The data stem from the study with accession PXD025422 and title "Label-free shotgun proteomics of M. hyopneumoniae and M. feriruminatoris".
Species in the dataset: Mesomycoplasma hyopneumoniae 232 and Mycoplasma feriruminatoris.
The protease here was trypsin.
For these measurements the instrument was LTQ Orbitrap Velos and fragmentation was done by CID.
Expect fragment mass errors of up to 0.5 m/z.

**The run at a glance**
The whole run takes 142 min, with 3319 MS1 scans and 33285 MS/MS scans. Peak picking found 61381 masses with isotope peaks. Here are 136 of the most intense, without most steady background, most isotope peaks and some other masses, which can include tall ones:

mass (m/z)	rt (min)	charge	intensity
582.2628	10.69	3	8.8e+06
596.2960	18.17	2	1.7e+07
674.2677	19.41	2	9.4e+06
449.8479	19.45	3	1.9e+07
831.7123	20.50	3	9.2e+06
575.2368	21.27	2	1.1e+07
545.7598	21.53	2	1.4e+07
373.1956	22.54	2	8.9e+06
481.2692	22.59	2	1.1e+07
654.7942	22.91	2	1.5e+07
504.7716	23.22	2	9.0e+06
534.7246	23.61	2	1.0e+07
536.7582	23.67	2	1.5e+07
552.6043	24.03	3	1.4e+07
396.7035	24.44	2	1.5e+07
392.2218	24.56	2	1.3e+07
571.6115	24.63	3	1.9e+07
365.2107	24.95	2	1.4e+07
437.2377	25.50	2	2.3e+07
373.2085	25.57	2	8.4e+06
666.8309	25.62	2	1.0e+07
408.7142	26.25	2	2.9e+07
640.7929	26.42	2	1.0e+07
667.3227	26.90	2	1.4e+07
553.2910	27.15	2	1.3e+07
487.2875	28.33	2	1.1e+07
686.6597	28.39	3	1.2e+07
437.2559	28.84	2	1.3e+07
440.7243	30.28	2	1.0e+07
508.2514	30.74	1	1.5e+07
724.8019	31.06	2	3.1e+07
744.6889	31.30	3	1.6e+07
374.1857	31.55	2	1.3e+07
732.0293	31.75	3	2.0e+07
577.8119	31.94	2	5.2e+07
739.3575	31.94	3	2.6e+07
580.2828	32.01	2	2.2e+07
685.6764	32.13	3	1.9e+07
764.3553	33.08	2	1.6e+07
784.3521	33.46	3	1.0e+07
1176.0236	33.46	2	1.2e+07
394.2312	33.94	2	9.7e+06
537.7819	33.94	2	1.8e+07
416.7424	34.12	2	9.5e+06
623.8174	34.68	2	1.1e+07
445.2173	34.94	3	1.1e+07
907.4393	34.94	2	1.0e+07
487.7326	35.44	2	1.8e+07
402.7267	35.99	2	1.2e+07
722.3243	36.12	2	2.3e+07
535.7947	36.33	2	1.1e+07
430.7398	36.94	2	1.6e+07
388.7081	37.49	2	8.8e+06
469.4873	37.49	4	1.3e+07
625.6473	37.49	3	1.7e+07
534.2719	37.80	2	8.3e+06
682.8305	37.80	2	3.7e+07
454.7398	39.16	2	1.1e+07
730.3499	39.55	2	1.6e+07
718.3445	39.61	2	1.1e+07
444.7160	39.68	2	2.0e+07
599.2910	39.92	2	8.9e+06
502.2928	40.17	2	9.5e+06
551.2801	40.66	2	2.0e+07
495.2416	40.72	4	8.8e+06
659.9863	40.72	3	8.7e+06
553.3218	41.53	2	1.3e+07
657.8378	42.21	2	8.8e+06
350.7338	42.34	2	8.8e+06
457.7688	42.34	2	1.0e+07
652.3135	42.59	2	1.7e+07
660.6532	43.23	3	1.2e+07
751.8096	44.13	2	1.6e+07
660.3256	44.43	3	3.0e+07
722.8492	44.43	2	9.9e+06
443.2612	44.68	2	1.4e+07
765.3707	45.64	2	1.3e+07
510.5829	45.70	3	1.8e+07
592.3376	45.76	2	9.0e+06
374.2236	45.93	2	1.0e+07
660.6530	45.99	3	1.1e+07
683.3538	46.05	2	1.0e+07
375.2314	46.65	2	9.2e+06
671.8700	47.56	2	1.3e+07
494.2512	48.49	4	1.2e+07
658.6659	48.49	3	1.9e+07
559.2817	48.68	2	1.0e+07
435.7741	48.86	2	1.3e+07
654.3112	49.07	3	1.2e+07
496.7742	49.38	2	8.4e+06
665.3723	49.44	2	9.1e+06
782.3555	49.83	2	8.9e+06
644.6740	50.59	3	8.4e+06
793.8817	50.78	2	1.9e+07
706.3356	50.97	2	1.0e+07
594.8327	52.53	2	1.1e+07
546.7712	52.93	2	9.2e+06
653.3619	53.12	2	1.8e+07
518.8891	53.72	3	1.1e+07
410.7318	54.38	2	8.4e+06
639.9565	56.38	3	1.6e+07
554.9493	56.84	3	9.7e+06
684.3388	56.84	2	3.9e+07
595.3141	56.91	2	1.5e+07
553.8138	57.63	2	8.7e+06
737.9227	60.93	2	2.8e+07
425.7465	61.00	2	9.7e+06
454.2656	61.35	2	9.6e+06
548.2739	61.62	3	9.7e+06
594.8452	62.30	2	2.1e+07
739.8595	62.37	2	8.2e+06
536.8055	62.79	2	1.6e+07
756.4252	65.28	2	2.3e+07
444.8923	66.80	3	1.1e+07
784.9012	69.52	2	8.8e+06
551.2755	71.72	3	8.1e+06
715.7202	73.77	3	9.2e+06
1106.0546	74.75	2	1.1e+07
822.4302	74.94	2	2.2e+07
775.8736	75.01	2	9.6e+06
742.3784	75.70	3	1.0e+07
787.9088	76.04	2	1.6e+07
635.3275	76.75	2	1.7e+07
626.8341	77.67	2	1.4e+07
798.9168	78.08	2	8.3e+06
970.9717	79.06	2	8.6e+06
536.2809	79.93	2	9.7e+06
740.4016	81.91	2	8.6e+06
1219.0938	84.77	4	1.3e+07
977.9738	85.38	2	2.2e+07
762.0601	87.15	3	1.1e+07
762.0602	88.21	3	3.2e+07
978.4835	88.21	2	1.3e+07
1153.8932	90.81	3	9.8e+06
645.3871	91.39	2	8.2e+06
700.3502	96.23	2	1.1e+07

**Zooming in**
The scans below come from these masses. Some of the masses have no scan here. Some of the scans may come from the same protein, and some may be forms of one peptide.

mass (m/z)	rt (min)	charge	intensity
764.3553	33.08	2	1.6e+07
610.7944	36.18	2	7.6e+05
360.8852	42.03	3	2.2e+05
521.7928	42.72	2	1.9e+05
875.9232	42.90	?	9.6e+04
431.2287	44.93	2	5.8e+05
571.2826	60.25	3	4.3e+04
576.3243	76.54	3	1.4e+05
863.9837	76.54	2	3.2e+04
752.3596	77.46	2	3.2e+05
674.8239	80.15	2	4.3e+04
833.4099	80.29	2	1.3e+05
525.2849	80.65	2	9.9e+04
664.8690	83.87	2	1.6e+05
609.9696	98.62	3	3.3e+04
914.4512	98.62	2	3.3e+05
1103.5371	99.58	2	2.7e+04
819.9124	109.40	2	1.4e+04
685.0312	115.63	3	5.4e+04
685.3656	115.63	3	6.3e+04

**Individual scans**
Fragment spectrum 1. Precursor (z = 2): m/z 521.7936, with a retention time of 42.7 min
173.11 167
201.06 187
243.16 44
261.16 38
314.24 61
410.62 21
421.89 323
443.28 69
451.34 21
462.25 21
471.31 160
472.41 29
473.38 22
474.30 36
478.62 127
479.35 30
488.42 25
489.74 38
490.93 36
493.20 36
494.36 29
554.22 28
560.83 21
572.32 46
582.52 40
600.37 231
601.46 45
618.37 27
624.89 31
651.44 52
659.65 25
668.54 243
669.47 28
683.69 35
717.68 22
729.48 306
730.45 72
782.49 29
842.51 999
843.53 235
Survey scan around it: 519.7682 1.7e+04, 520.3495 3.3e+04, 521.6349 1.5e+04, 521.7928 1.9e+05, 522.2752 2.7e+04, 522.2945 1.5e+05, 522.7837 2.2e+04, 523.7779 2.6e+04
Labelled peaks: 261.16 (y2+) | 471.31 (y4+) | 600.37 (y5+) | 729.48 (y6+) | 842.51 (y7+) | 421.89 (y7++) | 201.06 (b2+) | 314.24 (b3+) | 443.28 (b4+) | 572.32 (b5+) | 782.49 (b7+) | 243.16 (y2-H2O+) | 554.22 (b5-H2O+) | 651.44 (b6-H2O+) | 173.11 (a2+) | 472.41 (y4+ isotope) | 601.46 (y5+ isotope) | 730.45 (y6+ isotope) | 843.53 (y7+ isotope)
Best match: TVLEEPINK
Conf.: 0.99
Lower-ranked matches: nothing close
From: Multidrug resistance protein homolog (pr1, Q5ZZM2, Mesomycoplasma hyopneumoniae)

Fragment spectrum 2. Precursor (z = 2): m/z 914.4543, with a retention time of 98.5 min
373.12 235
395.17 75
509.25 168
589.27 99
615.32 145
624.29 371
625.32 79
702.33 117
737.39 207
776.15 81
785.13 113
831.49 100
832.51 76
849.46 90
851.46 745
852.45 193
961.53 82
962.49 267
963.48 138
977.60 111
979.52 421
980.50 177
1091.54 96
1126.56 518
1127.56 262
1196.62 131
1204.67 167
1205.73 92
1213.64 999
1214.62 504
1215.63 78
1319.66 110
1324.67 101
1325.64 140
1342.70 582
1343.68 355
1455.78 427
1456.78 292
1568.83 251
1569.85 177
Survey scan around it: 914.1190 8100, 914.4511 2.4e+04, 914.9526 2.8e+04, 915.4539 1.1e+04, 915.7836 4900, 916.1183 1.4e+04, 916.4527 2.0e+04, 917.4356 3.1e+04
Labelled peaks: 395.17 (y3+) | 509.25 (y4+) | 624.29 (y5+) | 737.39 (y6+) | 851.46 (y7+) | 979.52 (y8+) | 1126.56 (y9+) | 1213.64 (y10+) | 1342.70 (y11+) | 1455.78 (y12+) | 1568.83 (y13+) | 785.13 (y13++) | 373.12 (b3+) | 615.32 (b5+) | 702.33 (b6+) | 849.46 (b7+) | 977.60 (b8+) | 1091.54 (b9+) | 1204.67 (b10+) | 1319.66 (b11+) | 961.53 (y8-H2O+) | 962.49 (y8-NH3+) | 1196.62 (y10-NH3+) | 1324.67 (y11-H2O+) | 1325.64 (y11-NH3+) | 776.15 (y13-H2O++) | 831.49 (b7-H2O+) | 625.32 (y5+ isotope) | 852.45 (y7+ isotope) | 963.48 (y8-NH3+ isotope) | 980.50 (y8+ isotope) | 1127.56 (y9+ isotope) | 1205.73 (b10+ isotope) | 1214.62 (y10+ isotope) | 1343.68 (y11+ isotope) | 1456.78 (y12+ isotope) | 1569.85 (y13+ isotope)
Best match: MQILESFQNLDNTFK
Conf.: 0.99
Lower-ranked matches: nothing close
From: ATP synthase gamma chain (mhp480, Q600H5, Mesomycoplasma hyopneumoniae)

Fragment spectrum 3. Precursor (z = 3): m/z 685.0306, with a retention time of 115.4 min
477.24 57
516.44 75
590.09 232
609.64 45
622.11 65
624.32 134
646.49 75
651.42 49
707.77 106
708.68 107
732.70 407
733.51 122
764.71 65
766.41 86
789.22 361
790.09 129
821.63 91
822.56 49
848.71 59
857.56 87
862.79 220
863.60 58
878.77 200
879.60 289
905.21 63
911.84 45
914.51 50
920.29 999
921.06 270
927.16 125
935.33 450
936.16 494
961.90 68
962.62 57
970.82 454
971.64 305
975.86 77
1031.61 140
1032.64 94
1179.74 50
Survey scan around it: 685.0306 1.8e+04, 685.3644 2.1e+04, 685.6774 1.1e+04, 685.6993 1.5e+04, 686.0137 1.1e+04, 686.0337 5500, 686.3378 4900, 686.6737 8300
Labelled peaks: 821.63 (y6+) | 1031.61 (y8+) | 516.44 (y8++) | 590.09 (y9++) | 646.49 (y10++) | 732.70 (y12++) | 789.22 (y13++) | 862.79 (y14++) | 920.29 (y15++) | 970.82 (y16++) | 477.24 (b4+) | 857.56 (b8-H2O+) | 822.56 (y6+ isotope) | 1032.64 (y8+ isotope)
Best match: ITDFIATIFPLNHFEFK
Conf.: 0.99
Lower-ranked matches: nothing close
From: ATP synthase gamma chain (mhp480, Q600H5, Mesomycoplasma hyopneumoniae)

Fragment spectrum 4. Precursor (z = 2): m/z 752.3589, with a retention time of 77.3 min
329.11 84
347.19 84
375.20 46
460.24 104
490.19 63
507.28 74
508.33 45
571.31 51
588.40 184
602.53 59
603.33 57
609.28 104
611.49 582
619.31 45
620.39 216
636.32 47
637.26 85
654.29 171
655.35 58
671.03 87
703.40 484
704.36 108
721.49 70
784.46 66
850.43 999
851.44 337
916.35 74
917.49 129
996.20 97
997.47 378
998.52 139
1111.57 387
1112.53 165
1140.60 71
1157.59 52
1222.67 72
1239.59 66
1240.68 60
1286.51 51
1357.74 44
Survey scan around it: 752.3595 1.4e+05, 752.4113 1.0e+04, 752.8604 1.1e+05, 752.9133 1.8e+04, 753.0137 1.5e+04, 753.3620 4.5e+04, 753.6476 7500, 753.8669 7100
Labelled peaks: 347.19 (y3+) | 460.24 (y4+) | 588.40 (y5+) | 703.40 (y6+) | 850.43 (y7+) | 997.47 (y8+) | 1111.57 (y9+) | 1239.59 (y10+) | 620.39 (y10++) | 671.03 (y11++) | 507.28 (b4+) | 654.29 (b5+) | 916.35 (b7+) | 1157.59 (b9+) | 1286.51 (b10+) | 1357.74 (b11+) | 329.11 (y3-H2O+) | 571.31 (y5-NH3+) | 1222.67 (y10-NH3+) | 611.49 (y10-H2O++) | 375.20 (b3-H2O+) | 490.19 (b4-NH3+) | 636.32 (b5-H2O+) | 637.26 (b5-NH3+) | 784.46 (b6-NH3+) | 1140.60 (b9-NH3+) | 655.35 (b5+ isotope) | 704.36 (y6+ isotope) | 851.44 (y7+ isotope) | 998.52 (y8+ isotope) | 1112.53 (y9+ isotope) | 1240.68 (y10+ isotope)
Best match: YTQNFFDQIEAK
Conf.: 0.99
Lower-ranked matches: nothing close
From: ATP synthase gamma chain (mhp480, Q600H5, Mesomycoplasma hyopneumoniae)

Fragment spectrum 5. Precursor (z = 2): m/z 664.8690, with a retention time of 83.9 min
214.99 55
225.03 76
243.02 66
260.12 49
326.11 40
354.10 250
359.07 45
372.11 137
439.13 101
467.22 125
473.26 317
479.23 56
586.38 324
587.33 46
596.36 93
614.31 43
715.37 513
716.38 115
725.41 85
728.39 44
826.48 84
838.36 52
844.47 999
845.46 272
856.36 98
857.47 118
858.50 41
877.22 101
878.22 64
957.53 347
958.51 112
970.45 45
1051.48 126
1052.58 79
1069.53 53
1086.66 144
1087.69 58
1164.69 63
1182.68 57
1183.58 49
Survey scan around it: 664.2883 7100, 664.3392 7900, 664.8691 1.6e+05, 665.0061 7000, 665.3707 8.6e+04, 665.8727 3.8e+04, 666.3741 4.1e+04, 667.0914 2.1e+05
Labelled peaks: 260.12 (y2+) | 473.26 (y4+) | 586.38 (y5+) | 715.37 (y6+) | 844.47 (y7+) | 957.53 (y8+) | 479.23 (y8++) | 1086.66 (y9+) | 243.02 (b2+) | 372.11 (b3+) | 614.31 (b5+) | 856.36 (b7+) | 970.45 (b8+) | 826.48 (y7-H2O+) | 225.03 (b2-H2O+) | 354.10 (b3-H2O+) | 467.22 (b4-H2O+) | 596.36 (b5-H2O+) | 725.41 (b6-H2O+) | 838.36 (b7-H2O+) | 1051.48 (b9-H2O+) | 1164.69 (b10-H2O+) | 214.99 (a2+) | 587.33 (y5+ isotope) | 716.38 (y6+ isotope) | 845.46 (y7+ isotope) | 958.51 (y8+ isotope) | 1087.69 (y9+ isotope)
Best match: ELEIEELNVIK
Conf.: 0.99
Lower-ranked matches: nothing close
From: ATP synthase gamma chain (mhp480, Q600H5, Mesomycoplasma hyopneumoniae)

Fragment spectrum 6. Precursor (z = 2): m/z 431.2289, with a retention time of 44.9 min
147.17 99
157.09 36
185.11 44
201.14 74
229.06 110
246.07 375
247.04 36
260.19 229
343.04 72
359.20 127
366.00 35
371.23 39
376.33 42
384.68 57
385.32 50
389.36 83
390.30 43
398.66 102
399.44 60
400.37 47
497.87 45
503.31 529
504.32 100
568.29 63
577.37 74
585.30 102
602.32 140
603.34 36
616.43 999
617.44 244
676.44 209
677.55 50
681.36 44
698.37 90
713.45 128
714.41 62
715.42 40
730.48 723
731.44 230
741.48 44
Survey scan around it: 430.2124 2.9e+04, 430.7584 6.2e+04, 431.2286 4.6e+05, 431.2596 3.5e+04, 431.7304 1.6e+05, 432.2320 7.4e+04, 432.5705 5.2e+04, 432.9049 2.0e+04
Labelled peaks: 147.17 (y1+) | 260.19 (y2+) | 389.36 (y3+) | 503.31 (y4+) | 616.43 (y5+) | 730.48 (y6+) | 246.07 (b2+) | 359.20 (b3+) | 602.32 (b5+) | 715.42 (b6+) | 371.23 (y3-H2O+) | 713.45 (y6-NH3+) | 229.06 (b2-NH3+) | 585.30 (b5-NH3+) | 698.37 (b6-NH3+) | 504.32 (y4+ isotope) | 603.34 (b5+ isotope) | 617.44 (y5+ isotope) | 714.41 (y6-NH3+ isotope) | 731.44 (y6+ isotope)
Best match: MNINEIK
Conf.: 0.99
Lower-ranked matches: nothing close
From: ATP synthase gamma chain (mhp480, Q600H5, Mesomycoplasma hyopneumoniae)

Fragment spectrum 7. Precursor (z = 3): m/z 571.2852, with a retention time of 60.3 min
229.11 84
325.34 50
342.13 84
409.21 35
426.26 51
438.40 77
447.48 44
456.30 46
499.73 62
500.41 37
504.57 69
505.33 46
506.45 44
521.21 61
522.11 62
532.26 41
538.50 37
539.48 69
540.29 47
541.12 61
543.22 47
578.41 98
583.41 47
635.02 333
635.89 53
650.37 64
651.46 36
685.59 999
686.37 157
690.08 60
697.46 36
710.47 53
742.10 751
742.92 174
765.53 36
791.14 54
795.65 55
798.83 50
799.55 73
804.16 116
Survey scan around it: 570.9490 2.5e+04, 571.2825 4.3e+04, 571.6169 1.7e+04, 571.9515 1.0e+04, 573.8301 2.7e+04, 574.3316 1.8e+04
Labelled peaks: 650.37 (y5+) | 447.48 (y7++) | 578.41 (y9++) | 635.02 (y10++) | 685.59 (y11++) | 742.10 (y12++) | 229.11 (b2+) | 342.13 (b3+) | 651.46 (y5+ isotope)
Best match: NNITLFDENPDYKK at M+1
Conf.: 0.98
Lower-ranked matches: nothing close
From: Multidrug resistance protein homolog (pr1, Q5ZZM2, Mesomycoplasma hyopneumoniae)

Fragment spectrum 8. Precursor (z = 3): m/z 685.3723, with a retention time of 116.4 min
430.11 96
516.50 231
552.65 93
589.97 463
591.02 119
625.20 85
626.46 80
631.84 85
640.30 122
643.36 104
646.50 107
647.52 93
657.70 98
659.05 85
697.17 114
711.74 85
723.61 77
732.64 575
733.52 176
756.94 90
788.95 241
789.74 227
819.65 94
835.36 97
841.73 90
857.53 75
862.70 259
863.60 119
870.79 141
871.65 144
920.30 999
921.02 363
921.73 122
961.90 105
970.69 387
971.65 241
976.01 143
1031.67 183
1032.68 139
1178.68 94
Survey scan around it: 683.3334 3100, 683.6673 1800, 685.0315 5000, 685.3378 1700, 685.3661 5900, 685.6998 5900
Labelled peaks: 1031.67 (y8+) | 516.50 (y8++) | 1178.68 (y9+) | 589.97 (y9++) | 646.50 (y10++) | 697.17 (y11++) | 732.64 (y12++) | 788.95 (y13++) | 862.70 (y14++) | 920.30 (y15++) | 970.69 (y16++) | 723.61 (y12-H2O++) | 643.36 (b6-H2O+) | 857.53 (b8-H2O+) | 871.65 (b15-H2O++) | 1032.68 (y8+ isotope)
Best match: ITDFIATIFPLNHFEFK at M+1
Conf.: 0.90
Lower-ranked matches: nothing close
From: ATP synthase gamma chain (mhp480, Q600H5, Mesomycoplasma hyopneumoniae)

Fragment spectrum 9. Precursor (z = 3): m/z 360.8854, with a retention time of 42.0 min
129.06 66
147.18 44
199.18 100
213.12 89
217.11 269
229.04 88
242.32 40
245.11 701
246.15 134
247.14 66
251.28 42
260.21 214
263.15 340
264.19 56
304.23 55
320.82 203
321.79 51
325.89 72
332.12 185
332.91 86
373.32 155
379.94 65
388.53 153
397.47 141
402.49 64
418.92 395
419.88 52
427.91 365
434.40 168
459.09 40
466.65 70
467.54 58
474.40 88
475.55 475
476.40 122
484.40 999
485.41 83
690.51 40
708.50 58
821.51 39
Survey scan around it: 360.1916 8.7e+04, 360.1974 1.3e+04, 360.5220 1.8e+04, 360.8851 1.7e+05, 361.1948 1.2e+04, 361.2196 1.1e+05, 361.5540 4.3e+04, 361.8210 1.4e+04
Labelled peaks: 147.18 (y1+) | 260.21 (y2+) | 373.32 (y3+) | 474.40 (y4+) | 427.91 (y7++) | 484.40 (y8++) | 304.23 (b5++) | 708.50 (b6+) | 821.51 (b7+) | 129.06 (y1-H2O+) | 242.32 (y2-H2O+) | 418.92 (y7-H2O++) | 475.55 (y8-H2O++) | 402.49 (b7-H2O++) | 199.18 (a2+)
Best match: LIHENTLLK
Conf.: 0.99
Lower-ranked matches: nothing close
From: ATP synthase gamma chain (mhp480, Q600H5, Mesomycoplasma hyopneumoniae)

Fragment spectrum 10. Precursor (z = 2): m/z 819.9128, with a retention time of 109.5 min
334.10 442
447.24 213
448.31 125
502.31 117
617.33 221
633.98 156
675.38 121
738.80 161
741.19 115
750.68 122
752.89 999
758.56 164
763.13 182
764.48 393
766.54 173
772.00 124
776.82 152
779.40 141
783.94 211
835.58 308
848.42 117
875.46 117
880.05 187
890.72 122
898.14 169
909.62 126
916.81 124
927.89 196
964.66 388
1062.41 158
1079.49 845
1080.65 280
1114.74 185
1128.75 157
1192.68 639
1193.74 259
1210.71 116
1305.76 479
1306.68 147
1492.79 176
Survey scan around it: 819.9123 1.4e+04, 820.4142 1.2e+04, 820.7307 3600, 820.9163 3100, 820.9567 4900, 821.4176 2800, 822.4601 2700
Labelled peaks: 502.31 (y4+) | 617.33 (y5+) | 764.48 (y6+) | 835.58 (y7+) | 964.66 (y8+) | 1079.49 (y9+) | 1192.68 (y10+) | 1305.76 (y11+) | 334.10 (b2+) | 447.24 (b3+) | 675.38 (b5+) | 875.46 (b7+) | 1492.79 (b12+) | 1080.65 (y9+ isotope) | 1193.74 (y10+ isotope) | 1306.68 (y11+ isotope)
Best match: FWLIDEAFDNIQK
Conf.: 0.99
Lower-ranked matches: nothing close
From: Multidrug resistance protein homolog (pr1, Q5ZZM2, Mesomycoplasma hyopneumoniae)

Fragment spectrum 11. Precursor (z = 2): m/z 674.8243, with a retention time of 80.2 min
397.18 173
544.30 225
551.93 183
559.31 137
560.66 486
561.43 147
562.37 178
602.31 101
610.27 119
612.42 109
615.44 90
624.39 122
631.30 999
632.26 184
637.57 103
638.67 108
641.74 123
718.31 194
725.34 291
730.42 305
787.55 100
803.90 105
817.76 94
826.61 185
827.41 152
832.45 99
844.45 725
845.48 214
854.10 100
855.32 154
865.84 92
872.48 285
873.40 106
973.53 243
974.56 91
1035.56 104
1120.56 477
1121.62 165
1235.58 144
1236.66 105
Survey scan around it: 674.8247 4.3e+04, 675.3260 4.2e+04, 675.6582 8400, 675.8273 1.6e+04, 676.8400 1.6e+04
Labelled peaks: 397.18 (y3+) | 544.30 (y4+) | 631.30 (y5+) | 730.42 (y6+) | 844.45 (y7+) | 973.53 (y8+) | 1120.56 (y9+) | 560.66 (y9++) | 1235.58 (y10+) | 718.31 (b6+) | 602.31 (b5-NH3+) | 632.26 (y5+ isotope) | 845.48 (y7+ isotope) | 974.56 (y8+ isotope) | 1121.62 (y9+ isotope) | 1236.66 (y10+ isotope)
Best match: IDFENVSFSYK
Conf.: 0.99
Lower-ranked matches: nothing close
From: Multidrug resistance protein homolog (pr1, Q5ZZM2, Mesomycoplasma hyopneumoniae)

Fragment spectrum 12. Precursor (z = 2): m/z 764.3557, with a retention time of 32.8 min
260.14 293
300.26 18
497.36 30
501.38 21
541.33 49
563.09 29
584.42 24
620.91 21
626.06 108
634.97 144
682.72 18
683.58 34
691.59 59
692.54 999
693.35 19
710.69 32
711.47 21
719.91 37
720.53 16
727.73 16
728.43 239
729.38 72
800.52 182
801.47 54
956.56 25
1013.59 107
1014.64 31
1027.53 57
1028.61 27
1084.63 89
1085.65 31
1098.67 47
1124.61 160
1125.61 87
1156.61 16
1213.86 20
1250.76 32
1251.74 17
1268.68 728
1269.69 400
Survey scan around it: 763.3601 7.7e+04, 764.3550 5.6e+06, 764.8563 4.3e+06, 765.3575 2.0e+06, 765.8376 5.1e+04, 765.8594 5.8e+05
Labelled peaks: no assignments
Best match: unidentified

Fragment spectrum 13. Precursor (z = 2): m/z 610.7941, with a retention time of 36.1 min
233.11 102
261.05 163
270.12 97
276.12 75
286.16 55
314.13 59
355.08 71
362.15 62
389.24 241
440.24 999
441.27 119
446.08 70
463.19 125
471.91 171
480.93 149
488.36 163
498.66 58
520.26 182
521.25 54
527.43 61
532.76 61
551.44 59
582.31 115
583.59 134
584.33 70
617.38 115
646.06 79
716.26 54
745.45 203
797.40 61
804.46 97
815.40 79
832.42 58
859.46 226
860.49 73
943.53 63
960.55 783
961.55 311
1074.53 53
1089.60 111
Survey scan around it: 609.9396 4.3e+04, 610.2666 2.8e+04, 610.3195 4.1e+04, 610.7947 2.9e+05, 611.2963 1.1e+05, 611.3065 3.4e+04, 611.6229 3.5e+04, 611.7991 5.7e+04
Labelled peaks: 276.12 (y2+) | 389.24 (y3+) | 488.36 (y4+) | 617.38 (y5+) | 745.45 (y6+) | 859.46 (y7+) | 960.55 (y8+) | 480.93 (y8++) | 1089.60 (y9+) | 261.05 (b2+) | 362.15 (b3+) | 832.42 (b7+) | 1074.53 (b9+) | 943.53 (y8-NH3+) | 471.91 (y8-H2O++) | 716.26 (b6-NH3+) | 815.40 (b7-NH3+) | 233.11 (a2+) | 860.49 (y7+ isotope) | 961.55 (y8+ isotope)
Best match: METNQEVLEK
Conf.: 0.99
Lower-ranked matches: nothing close
From: ATP synthase gamma chain (mhp480, Q600H5, Mesomycoplasma hyopneumoniae)

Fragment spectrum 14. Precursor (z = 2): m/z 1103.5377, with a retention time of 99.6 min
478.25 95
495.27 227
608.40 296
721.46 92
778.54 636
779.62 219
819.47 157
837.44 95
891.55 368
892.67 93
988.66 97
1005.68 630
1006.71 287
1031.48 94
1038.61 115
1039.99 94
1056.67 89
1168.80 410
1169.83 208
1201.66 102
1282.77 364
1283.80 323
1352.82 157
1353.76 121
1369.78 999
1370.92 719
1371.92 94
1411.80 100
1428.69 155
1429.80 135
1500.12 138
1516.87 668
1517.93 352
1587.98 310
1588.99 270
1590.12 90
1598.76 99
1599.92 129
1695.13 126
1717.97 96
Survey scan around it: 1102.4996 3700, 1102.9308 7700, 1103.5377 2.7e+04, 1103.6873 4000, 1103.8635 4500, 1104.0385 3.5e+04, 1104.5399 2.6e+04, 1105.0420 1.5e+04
Labelled peaks: 495.27 (y4+) | 608.40 (y5+) | 721.46 (y6+) | 778.54 (y7+) | 891.55 (y8+) | 1005.68 (y9+) | 1168.80 (y10+) | 1282.77 (y11+) | 1369.78 (y12+) | 1516.87 (y13+) | 1587.98 (y14+) | 837.44 (b8+) | 1038.61 (b10+) | 1201.66 (b11+) | 1428.69 (b13+) | 1598.76 (b15+) | 478.25 (y4-NH3+) | 988.66 (y9-NH3+) | 1352.82 (y12-NH3+) | 819.47 (b8-H2O+) | 779.62 (y7+ isotope) | 892.67 (y8+ isotope) | 1006.71 (y9+ isotope) | 1169.83 (y10+ isotope) | 1283.80 (y11+ isotope) | 1353.76 (y12-NH3+ isotope) | 1370.92 (y12+ isotope) | 1429.80 (b13+ isotope) | 1517.93 (y13+ isotope) | 1588.99 (y14+ isotope)
Best match: LSSDSEAFSNYNLGLLNSFK
Conf.: 0.99
Lower-ranked matches: nothing close
From: Multidrug resistance protein homolog (pr1, Q5ZZM2, Mesomycoplasma hyopneumoniae)

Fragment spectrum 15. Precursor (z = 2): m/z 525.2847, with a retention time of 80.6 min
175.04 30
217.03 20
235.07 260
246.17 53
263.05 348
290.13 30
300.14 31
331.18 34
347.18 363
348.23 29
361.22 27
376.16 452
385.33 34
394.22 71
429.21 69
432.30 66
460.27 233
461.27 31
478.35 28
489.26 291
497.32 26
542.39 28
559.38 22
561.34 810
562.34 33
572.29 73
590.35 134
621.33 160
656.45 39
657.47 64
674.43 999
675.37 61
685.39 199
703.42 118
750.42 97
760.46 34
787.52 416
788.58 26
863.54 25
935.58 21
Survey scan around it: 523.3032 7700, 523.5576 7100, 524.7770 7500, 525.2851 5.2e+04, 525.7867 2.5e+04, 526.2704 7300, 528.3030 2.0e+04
Labelled peaks: 175.04 (y1+) | 290.13 (y2+) | 347.18 (y3+) | 460.27 (y4+) | 561.34 (y5+) | 674.43 (y6+) | 787.52 (y7+) | 394.22 (y7++) | 263.05 (b2+) | 376.16 (b3+) | 489.26 (b4+) | 590.35 (b5+) | 703.42 (b6+) | 760.46 (b7+) | 656.45 (y6-H2O+) | 657.47 (y6-NH3+) | 572.29 (b5-H2O+) | 685.39 (b6-H2O+) | 235.07 (a2+) | 675.37 (y6+ isotope) | 788.58 (y7+ isotope)
Best match: DFIITLGDR
Conf.: 0.99
Lower-ranked matches: nothing close
From: ATP synthase gamma chain (mhp480, Q600H5, Mesomycoplasma hyopneumoniae)

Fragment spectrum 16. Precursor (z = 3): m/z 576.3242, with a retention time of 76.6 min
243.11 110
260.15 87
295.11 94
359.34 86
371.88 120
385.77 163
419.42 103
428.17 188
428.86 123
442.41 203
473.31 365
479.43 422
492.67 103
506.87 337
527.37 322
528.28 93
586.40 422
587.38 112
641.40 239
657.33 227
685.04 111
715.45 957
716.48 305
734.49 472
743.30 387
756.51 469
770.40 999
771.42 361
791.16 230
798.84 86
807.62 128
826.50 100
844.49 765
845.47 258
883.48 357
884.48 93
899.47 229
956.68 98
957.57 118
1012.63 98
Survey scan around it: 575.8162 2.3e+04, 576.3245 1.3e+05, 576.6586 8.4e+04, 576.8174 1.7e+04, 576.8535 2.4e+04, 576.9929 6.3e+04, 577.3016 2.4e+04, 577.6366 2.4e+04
Compared with scan 5, this peptide measures about 398.23 Da heavier. Recurring here: scan 5's y2+, y4+, y5+, y6+, y7+, y8+ and y8++. Moved by the same mass: scan 5's b2+ to 641.40 (b5+ here), b3+ to 770.40 (b6+ here), b5+ to 1012.63 (b8+ here).
Labelled peaks: 260.15 (y2+) | 359.34 (y3+) | 473.31 (y4+) | 586.40 (y5+) | 715.45 (y6+) | 844.49 (y7+) | 957.57 (y8+) | 479.43 (y8++) | 743.30 (y12++) | 807.62 (y13++) | 243.11 (b2+) | 641.40 (b5+) | 770.40 (b6+) | 385.77 (b6++) | 883.48 (b7+) | 442.41 (b7++) | 1012.63 (b8+) | 506.87 (b8++) | 685.04 (b11++) | 734.49 (b12++) | 791.16 (b13++) | 826.50 (y7-H2O+) | 587.38 (y5+ isotope) | 716.48 (y6+ isotope) | 771.42 (b6+ isotope) | 845.47 (y7+ isotope) | 884.48 (b7+ isotope)
Best match: IERELEIEELNVIK
Conf.: 0.99
Lower-ranked matches: nothing close
From: ATP synthase gamma chain (mhp480, Q600H5, Mesomycoplasma hyopneumoniae)

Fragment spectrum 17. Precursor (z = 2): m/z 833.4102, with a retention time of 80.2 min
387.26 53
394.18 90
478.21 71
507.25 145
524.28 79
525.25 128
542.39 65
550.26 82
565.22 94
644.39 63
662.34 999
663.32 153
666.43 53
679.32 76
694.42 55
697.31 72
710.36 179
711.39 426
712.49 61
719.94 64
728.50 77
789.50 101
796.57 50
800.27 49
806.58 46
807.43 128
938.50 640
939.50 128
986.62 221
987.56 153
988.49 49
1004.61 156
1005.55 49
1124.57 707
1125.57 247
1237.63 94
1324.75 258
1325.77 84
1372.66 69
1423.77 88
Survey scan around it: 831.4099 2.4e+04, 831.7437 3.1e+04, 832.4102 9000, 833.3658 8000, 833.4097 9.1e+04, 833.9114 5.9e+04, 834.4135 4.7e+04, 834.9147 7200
Labelled peaks: 478.21 (y4+) | 565.22 (y5+) | 662.34 (y6+) | 938.50 (y8+) | 1124.57 (y9+) | 1237.63 (y10+) | 1324.75 (y11+) | 1423.77 (y12+) | 542.39 (b5+) | 728.50 (b6+) | 1004.61 (b8+) | 644.39 (y6-H2O+) | 807.43 (y7-H2O+) | 524.28 (b5-H2O+) | 525.25 (b5-NH3+) | 710.36 (b6-H2O+) | 711.39 (b6-NH3+) | 986.62 (b8-H2O+) | 1372.66 (b12-H2O+) | 663.32 (y6+ isotope) | 939.50 (y8+ isotope) | 1005.55 (b8+ isotope) | 1125.57 (y9+ isotope) | 1325.77 (y11+ isotope)
Best match: QNVSLWIYPSSDEK
Conf.: 0.99
Lower-ranked matches: nothing close
From: ATP synthase gamma chain (mhp480, Q600H5, Mesomycoplasma hyopneumoniae)

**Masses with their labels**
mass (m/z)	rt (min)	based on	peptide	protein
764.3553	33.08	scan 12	unassigned	-
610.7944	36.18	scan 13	METNQEVLEK	mhp480
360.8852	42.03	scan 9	LIHENTLLK	mhp480
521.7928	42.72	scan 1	TVLEEPINK	pr1
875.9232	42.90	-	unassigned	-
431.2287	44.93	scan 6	MNINEIK	mhp480
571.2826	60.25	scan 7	NNITLFDENPDYKK at M+1	pr1
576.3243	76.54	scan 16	IERELEIEELNVIK	mhp480
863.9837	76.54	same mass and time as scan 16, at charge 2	IERELEIEELNVIK	mhp480
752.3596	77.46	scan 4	YTQNFFDQIEAK	mhp480
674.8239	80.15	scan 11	IDFENVSFSYK	pr1
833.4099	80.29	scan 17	QNVSLWIYPSSDEK	mhp480
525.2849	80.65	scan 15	DFIITLGDR	mhp480
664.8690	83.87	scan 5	ELEIEELNVIK	mhp480
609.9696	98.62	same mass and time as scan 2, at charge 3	MQILESFQNLDNTFK	mhp480
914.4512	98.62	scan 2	MQILESFQNLDNTFK	mhp480
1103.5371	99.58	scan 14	LSSDSEAFSNYNLGLLNSFK	pr1
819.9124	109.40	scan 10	FWLIDEAFDNIQK	pr1
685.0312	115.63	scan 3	ITDFIATIFPLNHFEFK	mhp480
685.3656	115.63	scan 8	ITDFIATIFPLNHFEFK at M+1	mhp480

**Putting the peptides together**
- Scans 1, 7, 10, 11 and 14: 5 peptides of Multidrug resistance protein homolog (pr1, Q5ZZM2, Mesomycoplasma hyopneumoniae). These scans cover residues 185-204, 318-337, 419-432 and 475-487 of its 532 residues.
- Scans 2, 3, 4, 5, 6, 8, 9, 13, 15, 16 and 17: 10 peptides of ATP synthase gamma chain (mhp480, Q600H5, Mesomycoplasma hyopneumoniae). These scans cover residues 1-7, 76-101, 110-118, 128-142, 172-198, 244-252 and 268-281 of its 288 residues.